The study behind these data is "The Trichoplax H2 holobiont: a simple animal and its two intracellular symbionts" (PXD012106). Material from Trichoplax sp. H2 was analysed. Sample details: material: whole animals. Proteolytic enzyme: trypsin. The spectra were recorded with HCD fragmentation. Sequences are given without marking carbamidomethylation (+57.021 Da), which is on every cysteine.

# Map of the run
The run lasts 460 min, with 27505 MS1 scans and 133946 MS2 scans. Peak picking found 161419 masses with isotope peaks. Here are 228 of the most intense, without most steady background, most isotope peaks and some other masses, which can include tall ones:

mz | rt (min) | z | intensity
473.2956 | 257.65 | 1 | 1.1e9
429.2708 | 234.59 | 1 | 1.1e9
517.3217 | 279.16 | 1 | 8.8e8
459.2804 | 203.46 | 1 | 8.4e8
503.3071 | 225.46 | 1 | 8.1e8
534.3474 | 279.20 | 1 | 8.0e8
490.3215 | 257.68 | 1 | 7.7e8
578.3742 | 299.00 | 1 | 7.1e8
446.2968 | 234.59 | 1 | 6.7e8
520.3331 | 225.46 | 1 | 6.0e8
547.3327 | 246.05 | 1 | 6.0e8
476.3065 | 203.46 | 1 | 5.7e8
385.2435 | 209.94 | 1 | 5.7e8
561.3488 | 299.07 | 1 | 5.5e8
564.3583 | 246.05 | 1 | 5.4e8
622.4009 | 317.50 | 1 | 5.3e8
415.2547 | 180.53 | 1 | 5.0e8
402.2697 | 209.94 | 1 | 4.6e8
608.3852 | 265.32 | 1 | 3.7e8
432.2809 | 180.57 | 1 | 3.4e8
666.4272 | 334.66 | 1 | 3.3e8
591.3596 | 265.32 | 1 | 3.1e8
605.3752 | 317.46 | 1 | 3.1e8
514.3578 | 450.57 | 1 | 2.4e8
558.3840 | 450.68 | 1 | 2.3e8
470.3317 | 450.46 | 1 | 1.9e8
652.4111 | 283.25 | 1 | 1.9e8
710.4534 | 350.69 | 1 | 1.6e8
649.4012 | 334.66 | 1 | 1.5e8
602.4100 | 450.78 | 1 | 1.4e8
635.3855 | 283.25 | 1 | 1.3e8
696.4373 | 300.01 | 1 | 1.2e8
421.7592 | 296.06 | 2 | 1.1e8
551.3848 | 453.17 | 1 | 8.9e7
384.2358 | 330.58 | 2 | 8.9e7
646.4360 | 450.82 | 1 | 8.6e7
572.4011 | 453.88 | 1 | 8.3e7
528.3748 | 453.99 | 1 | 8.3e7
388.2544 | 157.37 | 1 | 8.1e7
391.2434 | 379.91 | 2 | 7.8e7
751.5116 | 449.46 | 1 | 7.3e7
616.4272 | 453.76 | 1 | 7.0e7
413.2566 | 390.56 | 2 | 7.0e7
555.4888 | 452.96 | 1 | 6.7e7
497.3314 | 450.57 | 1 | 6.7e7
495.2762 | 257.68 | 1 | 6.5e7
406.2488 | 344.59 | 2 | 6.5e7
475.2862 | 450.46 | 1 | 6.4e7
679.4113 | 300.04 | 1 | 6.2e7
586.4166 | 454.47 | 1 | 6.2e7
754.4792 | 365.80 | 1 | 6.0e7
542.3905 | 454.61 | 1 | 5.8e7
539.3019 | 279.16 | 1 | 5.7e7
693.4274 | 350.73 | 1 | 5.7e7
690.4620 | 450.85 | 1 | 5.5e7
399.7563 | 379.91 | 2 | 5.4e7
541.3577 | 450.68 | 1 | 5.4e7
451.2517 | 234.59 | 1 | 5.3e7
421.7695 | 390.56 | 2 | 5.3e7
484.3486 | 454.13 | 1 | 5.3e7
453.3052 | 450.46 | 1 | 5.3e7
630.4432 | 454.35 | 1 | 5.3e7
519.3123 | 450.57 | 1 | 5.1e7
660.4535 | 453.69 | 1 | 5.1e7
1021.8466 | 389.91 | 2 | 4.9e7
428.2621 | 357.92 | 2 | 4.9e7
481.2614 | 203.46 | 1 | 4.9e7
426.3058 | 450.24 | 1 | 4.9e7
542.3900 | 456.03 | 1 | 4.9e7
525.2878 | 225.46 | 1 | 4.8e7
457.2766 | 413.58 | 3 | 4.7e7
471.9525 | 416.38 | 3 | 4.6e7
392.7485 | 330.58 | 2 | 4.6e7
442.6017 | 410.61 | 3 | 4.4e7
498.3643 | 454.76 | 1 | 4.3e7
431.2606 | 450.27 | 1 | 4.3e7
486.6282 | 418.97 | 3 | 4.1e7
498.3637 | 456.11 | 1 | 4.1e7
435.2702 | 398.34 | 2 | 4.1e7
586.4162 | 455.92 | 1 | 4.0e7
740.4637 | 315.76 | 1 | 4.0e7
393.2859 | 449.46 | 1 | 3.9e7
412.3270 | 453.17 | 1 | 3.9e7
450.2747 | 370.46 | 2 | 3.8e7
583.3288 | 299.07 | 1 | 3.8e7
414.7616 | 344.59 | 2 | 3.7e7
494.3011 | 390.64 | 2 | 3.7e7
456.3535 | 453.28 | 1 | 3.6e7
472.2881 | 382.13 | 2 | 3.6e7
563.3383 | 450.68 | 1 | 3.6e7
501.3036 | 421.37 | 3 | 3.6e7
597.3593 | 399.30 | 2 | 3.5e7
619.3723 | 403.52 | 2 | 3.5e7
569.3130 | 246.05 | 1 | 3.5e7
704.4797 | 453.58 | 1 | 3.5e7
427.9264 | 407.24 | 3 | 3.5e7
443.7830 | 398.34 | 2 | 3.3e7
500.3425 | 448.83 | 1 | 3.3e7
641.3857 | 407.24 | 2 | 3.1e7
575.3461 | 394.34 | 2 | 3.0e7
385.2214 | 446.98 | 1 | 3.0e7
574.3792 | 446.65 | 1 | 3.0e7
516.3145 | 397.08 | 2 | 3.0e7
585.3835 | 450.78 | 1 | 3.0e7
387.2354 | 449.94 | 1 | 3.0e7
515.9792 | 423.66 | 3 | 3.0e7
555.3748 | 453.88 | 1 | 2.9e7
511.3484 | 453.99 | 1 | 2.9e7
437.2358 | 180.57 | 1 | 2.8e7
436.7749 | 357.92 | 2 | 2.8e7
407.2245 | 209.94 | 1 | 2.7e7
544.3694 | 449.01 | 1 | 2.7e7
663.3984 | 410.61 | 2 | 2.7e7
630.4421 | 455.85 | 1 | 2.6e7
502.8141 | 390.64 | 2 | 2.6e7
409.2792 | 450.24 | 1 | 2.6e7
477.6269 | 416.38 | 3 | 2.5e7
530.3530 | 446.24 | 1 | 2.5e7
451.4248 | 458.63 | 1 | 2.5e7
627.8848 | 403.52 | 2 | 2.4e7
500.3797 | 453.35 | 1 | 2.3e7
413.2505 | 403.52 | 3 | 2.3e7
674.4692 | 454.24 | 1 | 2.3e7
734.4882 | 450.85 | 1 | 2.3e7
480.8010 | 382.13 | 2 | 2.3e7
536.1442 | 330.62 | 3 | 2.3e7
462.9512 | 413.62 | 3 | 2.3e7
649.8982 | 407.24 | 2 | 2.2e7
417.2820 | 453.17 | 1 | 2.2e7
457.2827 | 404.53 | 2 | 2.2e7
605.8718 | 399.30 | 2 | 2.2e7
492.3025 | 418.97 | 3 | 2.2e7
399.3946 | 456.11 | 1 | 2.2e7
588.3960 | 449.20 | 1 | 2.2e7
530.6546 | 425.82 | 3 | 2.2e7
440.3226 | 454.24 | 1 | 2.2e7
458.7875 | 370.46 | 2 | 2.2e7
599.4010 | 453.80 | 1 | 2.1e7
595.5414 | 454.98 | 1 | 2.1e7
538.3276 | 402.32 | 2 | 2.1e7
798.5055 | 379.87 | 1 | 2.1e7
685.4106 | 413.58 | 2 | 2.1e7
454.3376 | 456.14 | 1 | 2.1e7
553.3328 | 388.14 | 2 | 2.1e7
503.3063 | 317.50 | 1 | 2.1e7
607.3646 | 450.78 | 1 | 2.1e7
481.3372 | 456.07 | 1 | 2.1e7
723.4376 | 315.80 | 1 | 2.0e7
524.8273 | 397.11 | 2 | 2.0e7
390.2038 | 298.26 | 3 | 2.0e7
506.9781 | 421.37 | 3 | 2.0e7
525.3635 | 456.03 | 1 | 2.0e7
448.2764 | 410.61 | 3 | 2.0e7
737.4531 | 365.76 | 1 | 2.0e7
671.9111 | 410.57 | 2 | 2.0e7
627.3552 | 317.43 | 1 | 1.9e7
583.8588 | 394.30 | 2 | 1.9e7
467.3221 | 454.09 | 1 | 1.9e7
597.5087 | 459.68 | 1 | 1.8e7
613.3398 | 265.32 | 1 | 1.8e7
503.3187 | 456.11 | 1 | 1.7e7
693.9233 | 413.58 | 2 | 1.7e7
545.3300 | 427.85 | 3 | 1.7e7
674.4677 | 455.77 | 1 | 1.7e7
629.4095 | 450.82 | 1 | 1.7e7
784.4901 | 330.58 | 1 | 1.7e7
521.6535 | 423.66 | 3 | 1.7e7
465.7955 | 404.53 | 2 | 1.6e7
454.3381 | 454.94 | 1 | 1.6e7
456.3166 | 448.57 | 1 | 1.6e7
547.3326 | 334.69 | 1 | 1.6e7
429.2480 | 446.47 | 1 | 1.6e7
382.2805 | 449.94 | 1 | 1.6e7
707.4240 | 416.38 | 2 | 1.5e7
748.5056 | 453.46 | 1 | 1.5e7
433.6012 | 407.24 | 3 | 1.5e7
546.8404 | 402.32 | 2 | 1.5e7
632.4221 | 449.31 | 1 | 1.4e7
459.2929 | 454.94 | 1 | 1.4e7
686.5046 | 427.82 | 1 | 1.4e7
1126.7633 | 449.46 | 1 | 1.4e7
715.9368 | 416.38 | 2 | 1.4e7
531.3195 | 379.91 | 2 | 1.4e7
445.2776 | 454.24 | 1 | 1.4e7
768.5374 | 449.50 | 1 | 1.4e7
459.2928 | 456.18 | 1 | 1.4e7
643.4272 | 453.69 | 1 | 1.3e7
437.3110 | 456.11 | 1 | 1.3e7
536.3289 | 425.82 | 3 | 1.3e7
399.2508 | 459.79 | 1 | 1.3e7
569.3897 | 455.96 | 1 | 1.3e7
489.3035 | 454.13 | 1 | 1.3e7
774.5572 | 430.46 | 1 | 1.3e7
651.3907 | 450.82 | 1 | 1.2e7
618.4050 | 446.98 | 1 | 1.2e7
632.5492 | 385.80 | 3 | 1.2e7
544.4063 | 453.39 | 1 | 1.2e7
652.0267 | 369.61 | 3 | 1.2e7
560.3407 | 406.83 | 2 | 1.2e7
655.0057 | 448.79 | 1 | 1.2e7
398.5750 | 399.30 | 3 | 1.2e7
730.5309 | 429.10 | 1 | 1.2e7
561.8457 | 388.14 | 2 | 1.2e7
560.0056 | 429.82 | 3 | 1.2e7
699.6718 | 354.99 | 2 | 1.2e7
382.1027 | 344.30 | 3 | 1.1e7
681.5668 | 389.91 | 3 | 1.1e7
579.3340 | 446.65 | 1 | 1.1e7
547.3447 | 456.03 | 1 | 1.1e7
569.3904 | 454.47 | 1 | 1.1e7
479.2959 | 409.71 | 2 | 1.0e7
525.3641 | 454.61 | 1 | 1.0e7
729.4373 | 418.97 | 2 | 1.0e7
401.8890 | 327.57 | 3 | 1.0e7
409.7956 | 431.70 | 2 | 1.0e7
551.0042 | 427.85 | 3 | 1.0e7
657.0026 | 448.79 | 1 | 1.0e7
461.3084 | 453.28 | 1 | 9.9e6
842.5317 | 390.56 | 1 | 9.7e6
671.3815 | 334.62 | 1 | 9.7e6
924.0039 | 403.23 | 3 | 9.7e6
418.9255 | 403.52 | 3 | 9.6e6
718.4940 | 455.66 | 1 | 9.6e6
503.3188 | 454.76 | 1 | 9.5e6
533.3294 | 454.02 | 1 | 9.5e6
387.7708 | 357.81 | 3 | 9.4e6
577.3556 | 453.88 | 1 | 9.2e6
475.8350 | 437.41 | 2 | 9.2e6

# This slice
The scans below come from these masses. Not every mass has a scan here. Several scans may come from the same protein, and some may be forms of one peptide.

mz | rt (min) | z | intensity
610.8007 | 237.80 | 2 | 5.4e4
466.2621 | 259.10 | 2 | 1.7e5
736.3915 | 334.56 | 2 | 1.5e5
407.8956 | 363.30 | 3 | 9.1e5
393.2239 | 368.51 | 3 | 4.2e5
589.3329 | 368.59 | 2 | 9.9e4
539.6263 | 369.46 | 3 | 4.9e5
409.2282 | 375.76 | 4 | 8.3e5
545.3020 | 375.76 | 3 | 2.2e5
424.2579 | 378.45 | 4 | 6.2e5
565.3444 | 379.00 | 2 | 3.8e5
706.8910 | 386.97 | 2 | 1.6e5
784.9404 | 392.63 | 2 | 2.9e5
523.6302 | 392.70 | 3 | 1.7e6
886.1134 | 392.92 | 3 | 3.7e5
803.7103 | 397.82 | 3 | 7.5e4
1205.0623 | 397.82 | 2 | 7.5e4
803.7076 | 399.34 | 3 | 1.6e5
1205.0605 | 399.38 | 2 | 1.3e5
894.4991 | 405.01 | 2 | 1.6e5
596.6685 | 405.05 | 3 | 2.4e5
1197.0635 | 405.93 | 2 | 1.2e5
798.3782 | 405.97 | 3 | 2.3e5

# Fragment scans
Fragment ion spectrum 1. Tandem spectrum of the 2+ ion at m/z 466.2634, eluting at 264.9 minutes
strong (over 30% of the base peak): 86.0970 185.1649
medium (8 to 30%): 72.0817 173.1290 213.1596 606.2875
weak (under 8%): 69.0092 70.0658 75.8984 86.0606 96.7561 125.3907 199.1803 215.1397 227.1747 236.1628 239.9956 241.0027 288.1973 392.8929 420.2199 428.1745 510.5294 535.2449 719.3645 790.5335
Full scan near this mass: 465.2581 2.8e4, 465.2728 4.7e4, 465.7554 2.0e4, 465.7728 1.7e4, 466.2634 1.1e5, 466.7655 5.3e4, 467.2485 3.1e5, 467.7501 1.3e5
Ion assignments: y4 = 420.2199, y5 = 535.2449, y6 = 606.2875, y7 = 719.3645, b2 = 213.1596, a2 = 185.1649, internal-LI-CO = 199.1803, internal-LI = 227.1747, imm. V = 72.0817, imm. L/I = 86.0970
Potential peptides:
#1 VLIADGSTR [very high]
Protein: Sortilin N-terminal domain-containing protein (TRIADDRAFT_58585, B3S341, Trichoplax adhaerens)

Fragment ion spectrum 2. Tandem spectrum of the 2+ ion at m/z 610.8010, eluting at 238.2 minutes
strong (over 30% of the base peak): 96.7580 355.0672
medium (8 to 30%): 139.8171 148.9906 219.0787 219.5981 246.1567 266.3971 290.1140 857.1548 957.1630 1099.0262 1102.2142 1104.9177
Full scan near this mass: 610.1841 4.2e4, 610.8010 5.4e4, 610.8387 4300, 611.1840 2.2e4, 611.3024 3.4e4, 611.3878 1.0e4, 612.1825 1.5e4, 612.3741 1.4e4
Ion assignments: y2 = 246.1567, b2 = 219.0787, b3 = 290.1140
Potential peptides:
#1 M[+15.9949]AAVITAEGDAR [high]
Protein: Prohibitin (TRIADDRAFT_64271, B3S840, Trichoplax adhaerens)

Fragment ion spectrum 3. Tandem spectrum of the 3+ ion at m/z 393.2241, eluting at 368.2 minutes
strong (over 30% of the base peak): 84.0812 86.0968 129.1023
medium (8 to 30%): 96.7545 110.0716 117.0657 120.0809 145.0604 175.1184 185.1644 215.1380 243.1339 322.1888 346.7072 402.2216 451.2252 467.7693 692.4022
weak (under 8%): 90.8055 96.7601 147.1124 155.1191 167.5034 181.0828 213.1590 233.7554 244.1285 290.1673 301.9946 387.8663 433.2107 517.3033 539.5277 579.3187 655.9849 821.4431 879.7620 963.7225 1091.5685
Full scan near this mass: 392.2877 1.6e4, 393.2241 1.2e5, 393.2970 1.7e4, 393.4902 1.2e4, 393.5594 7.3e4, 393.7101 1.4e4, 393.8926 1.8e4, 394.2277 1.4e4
Ion assignments: y1 = 175.1184, y2 = 322.1888, y3 = 451.2252, y4 = 579.3187, y4^2 = 290.1673, y5 = 692.4022, y5^2 = 346.7072, y6 = 821.4431, y7^2 = 467.7693, y8^2 = 517.3033, b2 = 145.0604, b3 = 244.1285, y6-H2O^2 = 402.2216, a2 = 117.0657, internal-VL-CO = 185.1644, internal-VL = 213.1590, internal-LE-CO = 215.1380, internal-LE = 243.1339, imm. K-NH3 = 84.0812, imm. L/I = 86.0968, imm. F = 120.0809
Potential peptides:
#1 SGVLEIKEFR [very high]
Protein: Alpha-actinin (TRIADDRAFT_37811, B3S0V2, Trichoplax adhaerens)

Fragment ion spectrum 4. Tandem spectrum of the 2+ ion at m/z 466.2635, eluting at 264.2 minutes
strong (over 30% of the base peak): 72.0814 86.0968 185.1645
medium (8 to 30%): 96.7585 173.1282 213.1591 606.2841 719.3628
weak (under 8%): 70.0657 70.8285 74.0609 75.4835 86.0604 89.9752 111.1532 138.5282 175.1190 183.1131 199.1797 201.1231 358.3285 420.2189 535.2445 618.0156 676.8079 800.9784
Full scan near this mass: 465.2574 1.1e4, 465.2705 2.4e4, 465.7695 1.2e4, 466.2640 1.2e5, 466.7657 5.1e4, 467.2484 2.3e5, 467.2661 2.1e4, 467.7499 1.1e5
The same precursor as scan 1. Shared peaks include that scan's b2, y4, y5, y6 and y7.
Ion assignments: y1 = 175.1190, y4 = 420.2189, y5 = 535.2445, y6 = 606.2841, y7 = 719.3628, b2 = 213.1591, a2 = 185.1645, imm. V = 72.0814, imm. T = 74.0609, imm. L/I = 86.0968
Potential peptides:
#1 VLIADGSTR [very high]
Protein: Sortilin N-terminal domain-containing protein (TRIADDRAFT_58585, B3S341, Trichoplax adhaerens)

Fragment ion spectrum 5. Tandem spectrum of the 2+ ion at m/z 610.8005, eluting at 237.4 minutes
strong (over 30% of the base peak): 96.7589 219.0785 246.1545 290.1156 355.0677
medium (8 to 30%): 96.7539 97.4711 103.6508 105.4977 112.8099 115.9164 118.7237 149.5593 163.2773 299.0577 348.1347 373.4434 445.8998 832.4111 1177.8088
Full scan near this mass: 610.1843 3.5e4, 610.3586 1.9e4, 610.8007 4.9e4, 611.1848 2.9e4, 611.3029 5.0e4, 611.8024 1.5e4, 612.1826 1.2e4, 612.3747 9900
Same precursor as scan 2. Shared peaks include that scan's b2, b3 and y2.
Ion assignments: y2 = 246.1545, y8 = 832.4111, b2 = 219.0785, b3 = 290.1156
Potential peptides:
#1 M[+15.9949]AAVITAEGDAR [high]
Protein: Prohibitin (TRIADDRAFT_64271, B3S840, Trichoplax adhaerens)

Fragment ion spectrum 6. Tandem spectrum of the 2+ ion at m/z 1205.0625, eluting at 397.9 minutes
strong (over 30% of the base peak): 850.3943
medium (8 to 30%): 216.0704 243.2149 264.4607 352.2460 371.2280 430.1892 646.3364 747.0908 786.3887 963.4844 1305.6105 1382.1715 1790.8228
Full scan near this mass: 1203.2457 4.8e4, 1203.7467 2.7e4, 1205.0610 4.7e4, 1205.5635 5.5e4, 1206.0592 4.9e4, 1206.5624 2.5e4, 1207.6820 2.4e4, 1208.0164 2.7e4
Ion assignments: y5 = 646.3364, y7 = 850.3943, y8 = 963.4844, y11 = 1305.6105, y15 = 1790.8228, y3-H2O = 371.2280, y7-CH4SO = 786.3887
Potential peptides:
#1 SMEGTLEDQLDNLLGM[+15.9949]EQEIK [high]
Protein: Alpha-actinin (TRIADDRAFT_37811, B3S0V2, Trichoplax adhaerens)

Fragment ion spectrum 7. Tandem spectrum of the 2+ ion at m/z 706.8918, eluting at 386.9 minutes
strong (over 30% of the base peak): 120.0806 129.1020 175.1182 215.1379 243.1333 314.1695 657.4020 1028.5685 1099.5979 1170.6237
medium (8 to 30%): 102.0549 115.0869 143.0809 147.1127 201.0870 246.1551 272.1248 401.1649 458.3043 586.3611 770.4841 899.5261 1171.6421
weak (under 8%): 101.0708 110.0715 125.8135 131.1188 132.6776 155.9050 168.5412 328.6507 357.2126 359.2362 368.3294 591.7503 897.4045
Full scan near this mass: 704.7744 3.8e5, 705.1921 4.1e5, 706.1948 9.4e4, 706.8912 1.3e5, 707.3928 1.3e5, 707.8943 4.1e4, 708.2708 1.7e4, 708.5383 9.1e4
Ion assignments: y1 = 175.1182, y2 = 246.1551, y3 = 359.2362, y4 = 458.3043, y5 = 586.3611, y6 = 657.4020, y7 = 770.4841, y8 = 899.5261, y9 = 1028.5685, y10 = 1099.5979, b2 = 243.1333, b3 = 314.1695, a2 = 215.1379, internal-AA-CO = 115.0869, internal-AA = 143.0809, internal-EA = 201.0870, internal-EAA = 272.1248, internal-EAAE = 401.1649, imm. Q = 101.0708, imm. E = 102.0549
Potential peptides:
#1 LEAAEEIAQVLAR [very high]
Protein: Prohibitin (TRIADDRAFT_64271, B3S840, Trichoplax adhaerens)

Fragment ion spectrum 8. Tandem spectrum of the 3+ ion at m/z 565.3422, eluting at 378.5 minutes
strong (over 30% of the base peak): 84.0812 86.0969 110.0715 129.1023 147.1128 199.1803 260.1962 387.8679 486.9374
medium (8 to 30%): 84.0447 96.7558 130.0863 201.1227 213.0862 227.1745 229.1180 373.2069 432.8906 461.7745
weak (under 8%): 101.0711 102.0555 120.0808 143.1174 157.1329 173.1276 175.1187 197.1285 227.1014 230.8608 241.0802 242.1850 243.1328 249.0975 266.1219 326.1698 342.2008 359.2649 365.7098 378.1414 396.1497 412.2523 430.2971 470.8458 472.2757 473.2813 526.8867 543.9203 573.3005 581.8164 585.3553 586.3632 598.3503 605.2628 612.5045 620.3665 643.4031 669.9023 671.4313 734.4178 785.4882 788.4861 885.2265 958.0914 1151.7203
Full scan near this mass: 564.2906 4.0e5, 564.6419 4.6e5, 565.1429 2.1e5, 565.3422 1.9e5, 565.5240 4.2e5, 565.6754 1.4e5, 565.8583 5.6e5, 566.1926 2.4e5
Ion assignments: y1 = 147.1128, y3 = 373.2069, y5 = 598.3503, y11^2 = 620.3665, y12^2 = 669.9023, y13^2 = 734.4178, b2 = 227.1745, y1-H2O = 129.1023, y1-NH3 = 130.0863, a2 = 199.1803, internal-LEV = 342.2008, imm. E-H2O = 84.0447, imm. K-NH3 = 84.0812, imm. L/I = 86.0969, imm. E = 102.0555
Potential peptides:
#1 LLEVIASEKLPKPEK [high]
Protein: Alpha-actinin (TRIADDRAFT_37811, B3S0V2, Trichoplax adhaerens)

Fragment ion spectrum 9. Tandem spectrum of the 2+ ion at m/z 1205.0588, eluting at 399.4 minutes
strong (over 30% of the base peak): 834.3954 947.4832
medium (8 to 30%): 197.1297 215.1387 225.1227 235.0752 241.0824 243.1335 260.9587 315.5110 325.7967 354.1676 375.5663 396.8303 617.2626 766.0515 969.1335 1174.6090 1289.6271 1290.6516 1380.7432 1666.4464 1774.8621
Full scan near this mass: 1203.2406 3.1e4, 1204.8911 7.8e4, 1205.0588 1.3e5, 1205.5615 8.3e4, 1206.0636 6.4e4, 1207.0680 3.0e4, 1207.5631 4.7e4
Ion assignments: y7 = 834.3954, y8 = 947.4832, y10 = 1174.6090, y11 = 1289.6271, y15 = 1774.8621, b2 = 235.0752, b6-H2O = 617.2626, internal-TL-H2O = 197.1297, internal-TL = 215.1387, internal-LE-H2O = 225.1227, internal-LE = 243.1335
Potential peptides:
#1 SM[+15.9949]EGTLEDQLDNLLGMEQEIK [high]
Protein: Alpha-actinin (TRIADDRAFT_37811, B3S0V2, Trichoplax adhaerens)

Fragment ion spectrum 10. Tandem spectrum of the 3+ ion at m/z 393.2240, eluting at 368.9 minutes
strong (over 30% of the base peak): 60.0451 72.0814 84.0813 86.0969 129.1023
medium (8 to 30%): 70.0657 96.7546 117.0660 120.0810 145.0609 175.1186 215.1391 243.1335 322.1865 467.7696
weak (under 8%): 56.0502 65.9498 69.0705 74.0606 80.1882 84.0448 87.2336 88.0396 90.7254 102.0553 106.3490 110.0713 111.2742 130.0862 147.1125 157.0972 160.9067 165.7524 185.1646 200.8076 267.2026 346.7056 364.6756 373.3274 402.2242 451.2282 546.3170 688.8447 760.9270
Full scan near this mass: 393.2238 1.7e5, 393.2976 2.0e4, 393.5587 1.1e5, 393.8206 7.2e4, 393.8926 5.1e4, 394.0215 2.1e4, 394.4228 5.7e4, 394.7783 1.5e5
Same precursor as scan 3. The peaks in common include that scan's b2, y1, y2, y3, y5^2 and y7^2.
Ion assignments: y1 = 175.1186, y2 = 322.1865, y3 = 451.2282, y5^2 = 346.7056, y7^2 = 467.7696, b2 = 145.0609, y6-H2O^2 = 402.2242, a1 = 60.0451, a2 = 117.0660, internal-GV-CO = 129.1023, internal-GV = 157.0972, internal-LE-CO = 215.1391, internal-LE = 243.1335, imm. V = 72.0814, imm. E-H2O = 84.0448, imm. K-NH3 = 84.0813, imm. L/I = 86.0969, imm. E = 102.0553, imm. F = 120.0810
Potential peptides:
#1 SGVLEIKEFR [very high]
Protein: Alpha-actinin (TRIADDRAFT_37811, B3S0V2, Trichoplax adhaerens)

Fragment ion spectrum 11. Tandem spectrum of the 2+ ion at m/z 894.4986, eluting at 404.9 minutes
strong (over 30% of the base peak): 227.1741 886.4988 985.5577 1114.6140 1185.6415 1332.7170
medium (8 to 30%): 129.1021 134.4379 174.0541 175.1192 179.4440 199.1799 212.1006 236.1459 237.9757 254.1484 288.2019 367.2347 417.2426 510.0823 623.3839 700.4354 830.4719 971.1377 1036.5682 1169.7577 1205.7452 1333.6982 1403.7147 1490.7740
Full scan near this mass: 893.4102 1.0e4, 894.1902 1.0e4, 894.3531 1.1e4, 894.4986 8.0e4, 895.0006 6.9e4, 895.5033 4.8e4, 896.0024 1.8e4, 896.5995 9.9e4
Ion assignments: y1 = 175.1192, y2 = 288.2019, y3 = 417.2426, y6 = 700.4354, y8 = 886.4988, y9 = 985.5577, y10 = 1114.6140, y11 = 1185.6415, y12 = 1332.7170, y14 = 1490.7740, b2 = 227.1741, b4-H2O = 367.2347, a2 = 199.1799
Potential peptides:
#1 LLASAFAEVGEGLIELR [very high]
Protein: Prohibitin (TRIADDRAFT_64271, B3S840, Trichoplax adhaerens)

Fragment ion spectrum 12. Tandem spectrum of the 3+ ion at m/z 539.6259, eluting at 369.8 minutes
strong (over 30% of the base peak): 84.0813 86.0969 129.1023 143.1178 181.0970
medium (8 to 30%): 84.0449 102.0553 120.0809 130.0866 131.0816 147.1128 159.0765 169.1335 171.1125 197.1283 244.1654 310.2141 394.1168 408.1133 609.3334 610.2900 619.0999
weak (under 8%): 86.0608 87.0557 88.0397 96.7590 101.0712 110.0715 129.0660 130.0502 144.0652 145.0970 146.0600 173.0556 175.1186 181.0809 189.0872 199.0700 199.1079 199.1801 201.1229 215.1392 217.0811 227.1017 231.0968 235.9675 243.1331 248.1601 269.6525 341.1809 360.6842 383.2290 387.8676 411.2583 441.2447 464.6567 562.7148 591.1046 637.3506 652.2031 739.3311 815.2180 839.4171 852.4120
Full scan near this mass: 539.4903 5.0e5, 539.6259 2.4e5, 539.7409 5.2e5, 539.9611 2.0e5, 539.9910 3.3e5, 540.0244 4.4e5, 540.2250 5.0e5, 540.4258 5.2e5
Ion assignments: y1 = 147.1128, y2 = 248.1601, y5 = 637.3506, y6^2 = 383.2290, b5 = 610.2900, b6 = 739.3311, b7 = 852.4120, y1-H2O = 129.1023, y1-NH3 = 130.0866, a1 = 84.0449, imm. K-NH3 = 84.0813, imm. L/I = 86.0969, imm. D = 88.0397, imm. Q = 101.0712, imm. E = 102.0553, imm. F = 120.0809
Potential peptides:
#1 [-17.0265]-QQRVDELKLEFTK [high]
Protein: Alpha-actinin (TRIADDRAFT_37811, B3S0V2, Trichoplax adhaerens)

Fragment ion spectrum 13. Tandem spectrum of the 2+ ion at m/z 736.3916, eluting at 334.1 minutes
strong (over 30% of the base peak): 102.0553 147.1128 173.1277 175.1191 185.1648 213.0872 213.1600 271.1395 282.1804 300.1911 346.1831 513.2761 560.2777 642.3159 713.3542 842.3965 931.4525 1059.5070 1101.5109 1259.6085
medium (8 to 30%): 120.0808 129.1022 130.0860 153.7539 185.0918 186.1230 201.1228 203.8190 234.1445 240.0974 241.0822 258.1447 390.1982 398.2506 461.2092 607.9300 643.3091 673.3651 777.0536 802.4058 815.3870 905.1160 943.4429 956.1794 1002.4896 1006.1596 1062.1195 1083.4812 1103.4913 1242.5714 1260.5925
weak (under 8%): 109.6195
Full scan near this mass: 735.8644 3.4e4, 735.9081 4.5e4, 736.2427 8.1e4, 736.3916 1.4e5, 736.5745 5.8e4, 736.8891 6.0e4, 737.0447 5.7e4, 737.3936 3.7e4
Ion assignments: y1 = 175.1191, y3 = 346.1831, y4 = 461.2092, y5 = 560.2777, y6 = 673.3651, y7 = 802.4058, y8 = 931.4525, y9 = 1002.4896, y10 = 1059.5070, y12 = 1259.6085, b2 = 213.1600, b3 = 300.1911, b3-H2O = 282.1804, a2 = 185.1648, internal-SI-CO = 173.1277, internal-SI = 201.1228, internal-SIG = 258.1447, imm. E = 102.0553
Potential peptides:
#1 LVSIGAEEIVDGNR [very high]
Protein: Alpha-actinin (TRIADDRAFT_37811, B3S0V2, Trichoplax adhaerens)

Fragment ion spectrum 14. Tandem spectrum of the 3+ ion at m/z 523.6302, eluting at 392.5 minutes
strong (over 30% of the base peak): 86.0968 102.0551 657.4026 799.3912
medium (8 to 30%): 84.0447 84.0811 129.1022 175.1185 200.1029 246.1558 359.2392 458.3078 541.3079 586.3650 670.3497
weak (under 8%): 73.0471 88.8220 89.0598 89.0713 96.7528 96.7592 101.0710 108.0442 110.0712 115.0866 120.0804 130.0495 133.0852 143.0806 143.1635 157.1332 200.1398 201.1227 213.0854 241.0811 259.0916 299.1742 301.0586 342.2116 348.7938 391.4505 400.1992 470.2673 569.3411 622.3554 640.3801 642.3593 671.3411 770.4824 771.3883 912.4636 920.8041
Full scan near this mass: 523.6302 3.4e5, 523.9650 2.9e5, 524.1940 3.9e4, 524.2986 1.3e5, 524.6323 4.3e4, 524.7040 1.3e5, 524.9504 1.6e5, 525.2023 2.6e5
Relative to scan 7, this peptide measures about 156.10 Da heavier. Recurring here: scan 7's y1, y2, y3, y4, y5, y6 and y7. Shifted by that mass: that scan's b3 to 470.2673 (b4 here).
Ion assignments: y1 = 175.1185, y2 = 246.1558, y3 = 359.2392, y4 = 458.3078, y5 = 586.3650, y6 = 657.4026, y7 = 770.4824, b4 = 470.2673, b5 = 541.3079, b6 = 670.3497, b7 = 799.3912, b7^2 = 400.1992, y3-NH3 = 342.2116, y5-NH3 = 569.3411, y6-NH3 = 640.3801, a6 = 642.3593, internal-AA-CO = 115.0866, internal-AA = 143.0806, internal-AQ = 200.1029, internal-EE-H2O = 241.0811, internal-EE = 259.0916, imm. E-H2O = 84.0447, imm. L/I = 86.0968, imm. Q = 101.0710, imm. E = 102.0551
Potential peptides:
#1 RLEAAEEIAQVLAR [very high]
Protein: Prohibitin (TRIADDRAFT_64271, B3S840, Trichoplax adhaerens)

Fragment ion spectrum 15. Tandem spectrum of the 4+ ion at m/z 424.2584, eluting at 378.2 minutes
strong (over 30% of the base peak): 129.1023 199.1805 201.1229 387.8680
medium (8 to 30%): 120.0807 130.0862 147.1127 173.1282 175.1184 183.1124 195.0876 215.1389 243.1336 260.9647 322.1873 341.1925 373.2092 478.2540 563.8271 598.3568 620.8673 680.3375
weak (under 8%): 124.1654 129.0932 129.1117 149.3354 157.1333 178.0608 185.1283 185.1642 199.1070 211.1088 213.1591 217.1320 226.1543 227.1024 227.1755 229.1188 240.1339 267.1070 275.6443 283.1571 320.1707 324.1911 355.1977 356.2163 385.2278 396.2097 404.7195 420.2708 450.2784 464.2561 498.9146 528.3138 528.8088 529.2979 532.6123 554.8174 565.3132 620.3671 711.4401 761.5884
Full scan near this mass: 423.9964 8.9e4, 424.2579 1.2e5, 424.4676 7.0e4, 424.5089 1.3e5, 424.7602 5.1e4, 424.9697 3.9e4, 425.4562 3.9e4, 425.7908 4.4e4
Same neutral mass as scan 8, at another charge and at about the same time. Shared peaks include that scan's b2, y1, y3, y5 and y11^2.
Ion assignments: y1 = 147.1127, y3 = 373.2092, y5 = 598.3568, y6 = 711.4401, y7^2 = 420.2708, y9^2 = 528.3138, y10^2 = 563.8271, y11^2 = 620.3671, b2 = 227.1755, b3 = 356.2163, y1-H2O = 129.1023, y1-NH3 = 130.0862, y3-H2O = 355.1977, y10-H2O^2 = 554.8174, a2 = 199.1805
Potential peptides:
#1 LLEVIASEKLPKPEK [very high]
Protein: Alpha-actinin (TRIADDRAFT_37811, B3S0V2, Trichoplax adhaerens)

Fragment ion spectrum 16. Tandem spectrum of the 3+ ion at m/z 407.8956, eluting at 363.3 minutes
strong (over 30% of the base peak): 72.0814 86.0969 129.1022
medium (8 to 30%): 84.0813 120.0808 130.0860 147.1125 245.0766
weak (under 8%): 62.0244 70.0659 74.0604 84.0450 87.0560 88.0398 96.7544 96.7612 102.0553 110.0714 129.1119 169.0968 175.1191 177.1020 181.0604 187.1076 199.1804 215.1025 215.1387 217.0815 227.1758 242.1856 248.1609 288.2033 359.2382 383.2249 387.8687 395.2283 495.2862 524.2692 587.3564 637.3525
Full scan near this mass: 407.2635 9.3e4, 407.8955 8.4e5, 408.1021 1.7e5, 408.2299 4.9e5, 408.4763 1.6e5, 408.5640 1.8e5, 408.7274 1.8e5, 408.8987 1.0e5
Compared with scan 12, the neutral mass is about 395.19 Da lighter. Recurring here: scan 12's y1, y2, y5 and y6^2. Shifted by that mass: that scan's b5 to 215.1025 (b2 here).
Ion assignments: y1 = 147.1125, y1^2 = 74.0604, y2 = 248.1609, y3 = 395.2283, y4 = 524.2692, y5 = 637.3525, y6^2 = 383.2249, b2 = 215.1025, y1-H2O = 129.1022, y1-NH3 = 130.0860, y8-H2O^2 = 495.2862, a2 = 187.1076, internal-DE-CO = 217.0815, internal-LK = 242.1856, internal-DE = 245.0766, imm. V = 72.0814, imm. E-H2O = 84.0450, imm. K-NH3 = 84.0813, imm. L/I = 86.0969, imm. D = 88.0398, imm. E = 102.0553, imm. F = 120.0808
Potential peptides:
#1 VDELKLEFTK [very high]
Protein: Alpha-actinin (TRIADDRAFT_37811, B3S0V2, Trichoplax adhaerens)

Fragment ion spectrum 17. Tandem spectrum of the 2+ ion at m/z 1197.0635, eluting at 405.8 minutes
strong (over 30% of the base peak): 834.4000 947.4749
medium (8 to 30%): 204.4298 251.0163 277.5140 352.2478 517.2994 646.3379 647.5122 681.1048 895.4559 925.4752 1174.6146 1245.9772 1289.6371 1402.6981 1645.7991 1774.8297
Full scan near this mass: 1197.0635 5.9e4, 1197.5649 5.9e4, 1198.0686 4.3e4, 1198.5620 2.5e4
Compared with scan 9, the neutral mass is about 15.99 Da lighter. Shared peaks include scan 9's y7, y8, y10, y11 and y15.
Ion assignments: y4 = 517.2994, y5 = 646.3379, y7 = 834.4000, y8 = 947.4749, y10 = 1174.6146, y11 = 1289.6371, y12 = 1402.6981, y14 = 1645.7991, y15 = 1774.8297
Potential peptides:
#1 SMEGTLEDQLDNLLGMEQEIK [high]
Protein: Alpha-actinin (TRIADDRAFT_37811, B3S0V2, Trichoplax adhaerens)

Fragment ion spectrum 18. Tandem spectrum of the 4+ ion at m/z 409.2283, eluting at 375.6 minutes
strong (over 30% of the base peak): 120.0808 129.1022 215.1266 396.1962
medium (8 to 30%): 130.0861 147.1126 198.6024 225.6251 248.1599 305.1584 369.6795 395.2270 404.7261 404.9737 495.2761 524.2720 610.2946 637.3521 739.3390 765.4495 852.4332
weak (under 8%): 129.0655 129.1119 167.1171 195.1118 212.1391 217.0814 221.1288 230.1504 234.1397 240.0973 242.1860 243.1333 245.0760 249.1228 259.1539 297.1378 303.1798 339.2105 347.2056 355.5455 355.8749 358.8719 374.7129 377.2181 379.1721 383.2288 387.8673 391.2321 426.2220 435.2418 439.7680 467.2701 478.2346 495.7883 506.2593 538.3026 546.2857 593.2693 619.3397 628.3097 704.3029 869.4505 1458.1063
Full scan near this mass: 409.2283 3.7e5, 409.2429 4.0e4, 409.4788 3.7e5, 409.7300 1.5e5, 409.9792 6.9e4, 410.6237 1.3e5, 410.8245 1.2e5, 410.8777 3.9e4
Compared with scan 12, the neutral mass is about 17.03 Da heavier. Shared peaks include scan 12's y1, y2, y5 and y6^2. Moved by the same mass: scan 12's b7 to 869.4505.
Ion assignments: y1 = 147.1126, y2 = 248.1599, y3 = 395.2270, y4 = 524.2720, y5 = 637.3521, y6 = 765.4495, y6^2 = 383.2288, y7^2 = 439.7680, b7 = 869.4505, y1-H2O = 129.1022, y1-NH3 = 130.0861, y2-H2O = 230.1504, y3-H2O = 377.2181, y4-H2O = 506.2593, y5-H2O = 619.3397, y6-NH3^2 = 374.7129, b2-NH3 = 240.0973, b3-NH3 = 396.1962, b3-NH3^2 = 198.6024, b5-NH3 = 610.2946, b5-H2O^2 = 305.1584, b6-NH3 = 739.3390, b6-H2O^2 = 369.6795, b7-NH3 = 852.4332, b7-H2O^2 = 426.2220, p-H2O^4 = 404.7261, p-NH3^4 = 404.9737, internal-DE-CO = 217.0814, internal-FT-CO = 221.1288, internal-LK = 242.1860, internal-EL = 243.1333, internal-DE = 245.0760, internal-FT = 249.1228, imm. F = 120.0808, imm. R = 129.1119
Potential peptides:
#1 QQRVDELKLEFTK [very high]
Protein: Alpha-actinin (TRIADDRAFT_37811, B3S0V2, Trichoplax adhaerens)

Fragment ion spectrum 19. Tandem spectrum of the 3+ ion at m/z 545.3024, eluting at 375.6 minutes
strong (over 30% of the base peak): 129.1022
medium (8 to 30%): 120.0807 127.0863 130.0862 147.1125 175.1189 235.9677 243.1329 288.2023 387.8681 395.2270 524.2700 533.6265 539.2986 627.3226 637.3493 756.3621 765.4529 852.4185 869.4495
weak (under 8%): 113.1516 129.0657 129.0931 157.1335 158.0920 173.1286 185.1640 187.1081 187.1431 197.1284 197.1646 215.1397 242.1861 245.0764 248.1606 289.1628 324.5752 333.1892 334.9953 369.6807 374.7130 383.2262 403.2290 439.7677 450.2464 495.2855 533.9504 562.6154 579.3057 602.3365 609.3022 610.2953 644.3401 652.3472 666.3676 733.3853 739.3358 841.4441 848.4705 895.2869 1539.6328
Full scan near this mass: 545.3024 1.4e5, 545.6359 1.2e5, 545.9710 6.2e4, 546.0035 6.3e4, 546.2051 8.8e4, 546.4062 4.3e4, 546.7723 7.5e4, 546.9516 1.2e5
Same neutral mass as scan 18, in a different charge state and at about the same time. The peaks in common include that scan's y1, y2, y3, y4, y5, y6, y6^2 and y7^2.
Ion assignments: y1 = 147.1125, y2 = 248.1606, y3 = 395.2270, y4 = 524.2700, y5 = 637.3493, y6 = 765.4529, y6^2 = 383.2262, y7^2 = 439.7677, b5 = 627.3226, b6 = 756.3621, b7 = 869.4495, y1-H2O = 129.1022, y1-NH3 = 130.0862, y6-NH3^2 = 374.7130, y8-H2O^2 = 495.2855, y10-H2O^2 = 602.3365, b5-H2O = 609.3022, b5-NH3 = 610.2953, b6-NH3 = 739.3358, b6-H2O^2 = 369.6807, b7-NH3 = 852.4185, p-H2O^3 = 539.2986, internal-EL-CO = 215.1397, internal-LK = 242.1861, internal-EL = 243.1329, internal-DE = 245.0764, imm. F = 120.0807
Potential peptides:
#1 QQRVDELKLEFTK [very high]
Protein: Alpha-actinin (TRIADDRAFT_37811, B3S0V2, Trichoplax adhaerens)

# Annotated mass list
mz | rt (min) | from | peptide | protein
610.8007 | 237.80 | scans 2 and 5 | M[+15.9949]AAVITAEGDAR | Prohibitin (B3S840)
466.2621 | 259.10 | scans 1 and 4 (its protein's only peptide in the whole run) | VLIADGSTR | Sortilin N-terminal domain-containing protein (B3S341) (rests on one peptide)
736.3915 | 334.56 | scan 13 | LVSIGAEEIVDGNR | Alpha-actinin (B3S0V2)
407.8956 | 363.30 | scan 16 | VDELKLEFTK | Alpha-actinin (B3S0V2)
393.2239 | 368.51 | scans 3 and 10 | SGVLEIKEFR | Alpha-actinin (B3S0V2)
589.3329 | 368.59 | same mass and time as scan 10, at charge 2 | SGVLEIKEFR | Alpha-actinin (B3S0V2)
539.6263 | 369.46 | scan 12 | [-17.0265]-QQRVDELKLEFTK | Alpha-actinin (B3S0V2)
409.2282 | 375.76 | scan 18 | QQRVDELKLEFTK | Alpha-actinin (B3S0V2)
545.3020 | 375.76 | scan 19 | QQRVDELKLEFTK | Alpha-actinin (B3S0V2)
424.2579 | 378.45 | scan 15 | LLEVIASEKLPKPEK | Alpha-actinin (B3S0V2)
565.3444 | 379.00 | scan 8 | LLEVIASEKLPKPEK | Alpha-actinin (B3S0V2)
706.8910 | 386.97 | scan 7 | LEAAEEIAQVLAR | Prohibitin (B3S840)
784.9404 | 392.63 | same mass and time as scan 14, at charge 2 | RLEAAEEIAQVLAR | Prohibitin (B3S840)
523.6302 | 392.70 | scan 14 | RLEAAEEIAQVLAR | Prohibitin (B3S840)
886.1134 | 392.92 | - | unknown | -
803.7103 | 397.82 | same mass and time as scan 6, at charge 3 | SMEGTLEDQLDNLLGM[+15.9949]EQEIK | Alpha-actinin (B3S0V2)
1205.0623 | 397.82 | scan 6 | SMEGTLEDQLDNLLGM[+15.9949]EQEIK | Alpha-actinin (B3S0V2)
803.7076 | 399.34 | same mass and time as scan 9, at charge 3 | SM[+15.9949]EGTLEDQLDNLLGMEQEIK | Alpha-actinin (B3S0V2)
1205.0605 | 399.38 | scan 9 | SM[+15.9949]EGTLEDQLDNLLGMEQEIK | Alpha-actinin (B3S0V2)
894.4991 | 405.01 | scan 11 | LLASAFAEVGEGLIELR | Prohibitin (B3S840)
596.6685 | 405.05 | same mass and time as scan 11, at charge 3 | LLASAFAEVGEGLIELR | Prohibitin (B3S840)
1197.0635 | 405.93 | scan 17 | SMEGTLEDQLDNLLGMEQEIK | Alpha-actinin (B3S0V2)
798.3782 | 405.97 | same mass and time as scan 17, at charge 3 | SMEGTLEDQLDNLLGMEQEIK | Alpha-actinin (B3S0V2)

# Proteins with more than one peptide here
- Scans 2, 5, 7, 11 and 14: 4 peptides of Prohibitin (TRIADDRAFT_64271, B3S840, Trichoplax adhaerens). These scans cover residues 208-219 and 223-253 of its 273 residues.
- Scans 3, 6, 8, 9, 10, 12, 13, 15, 16, 17, 18 and 19: 6 peptides of Alpha-actinin (TRIADDRAFT_37811, B3S0V2, Trichoplax adhaerens). These scans cover residues 66-80, 105-118, 500-512, 648-668 and 752-761 of its 880 residues.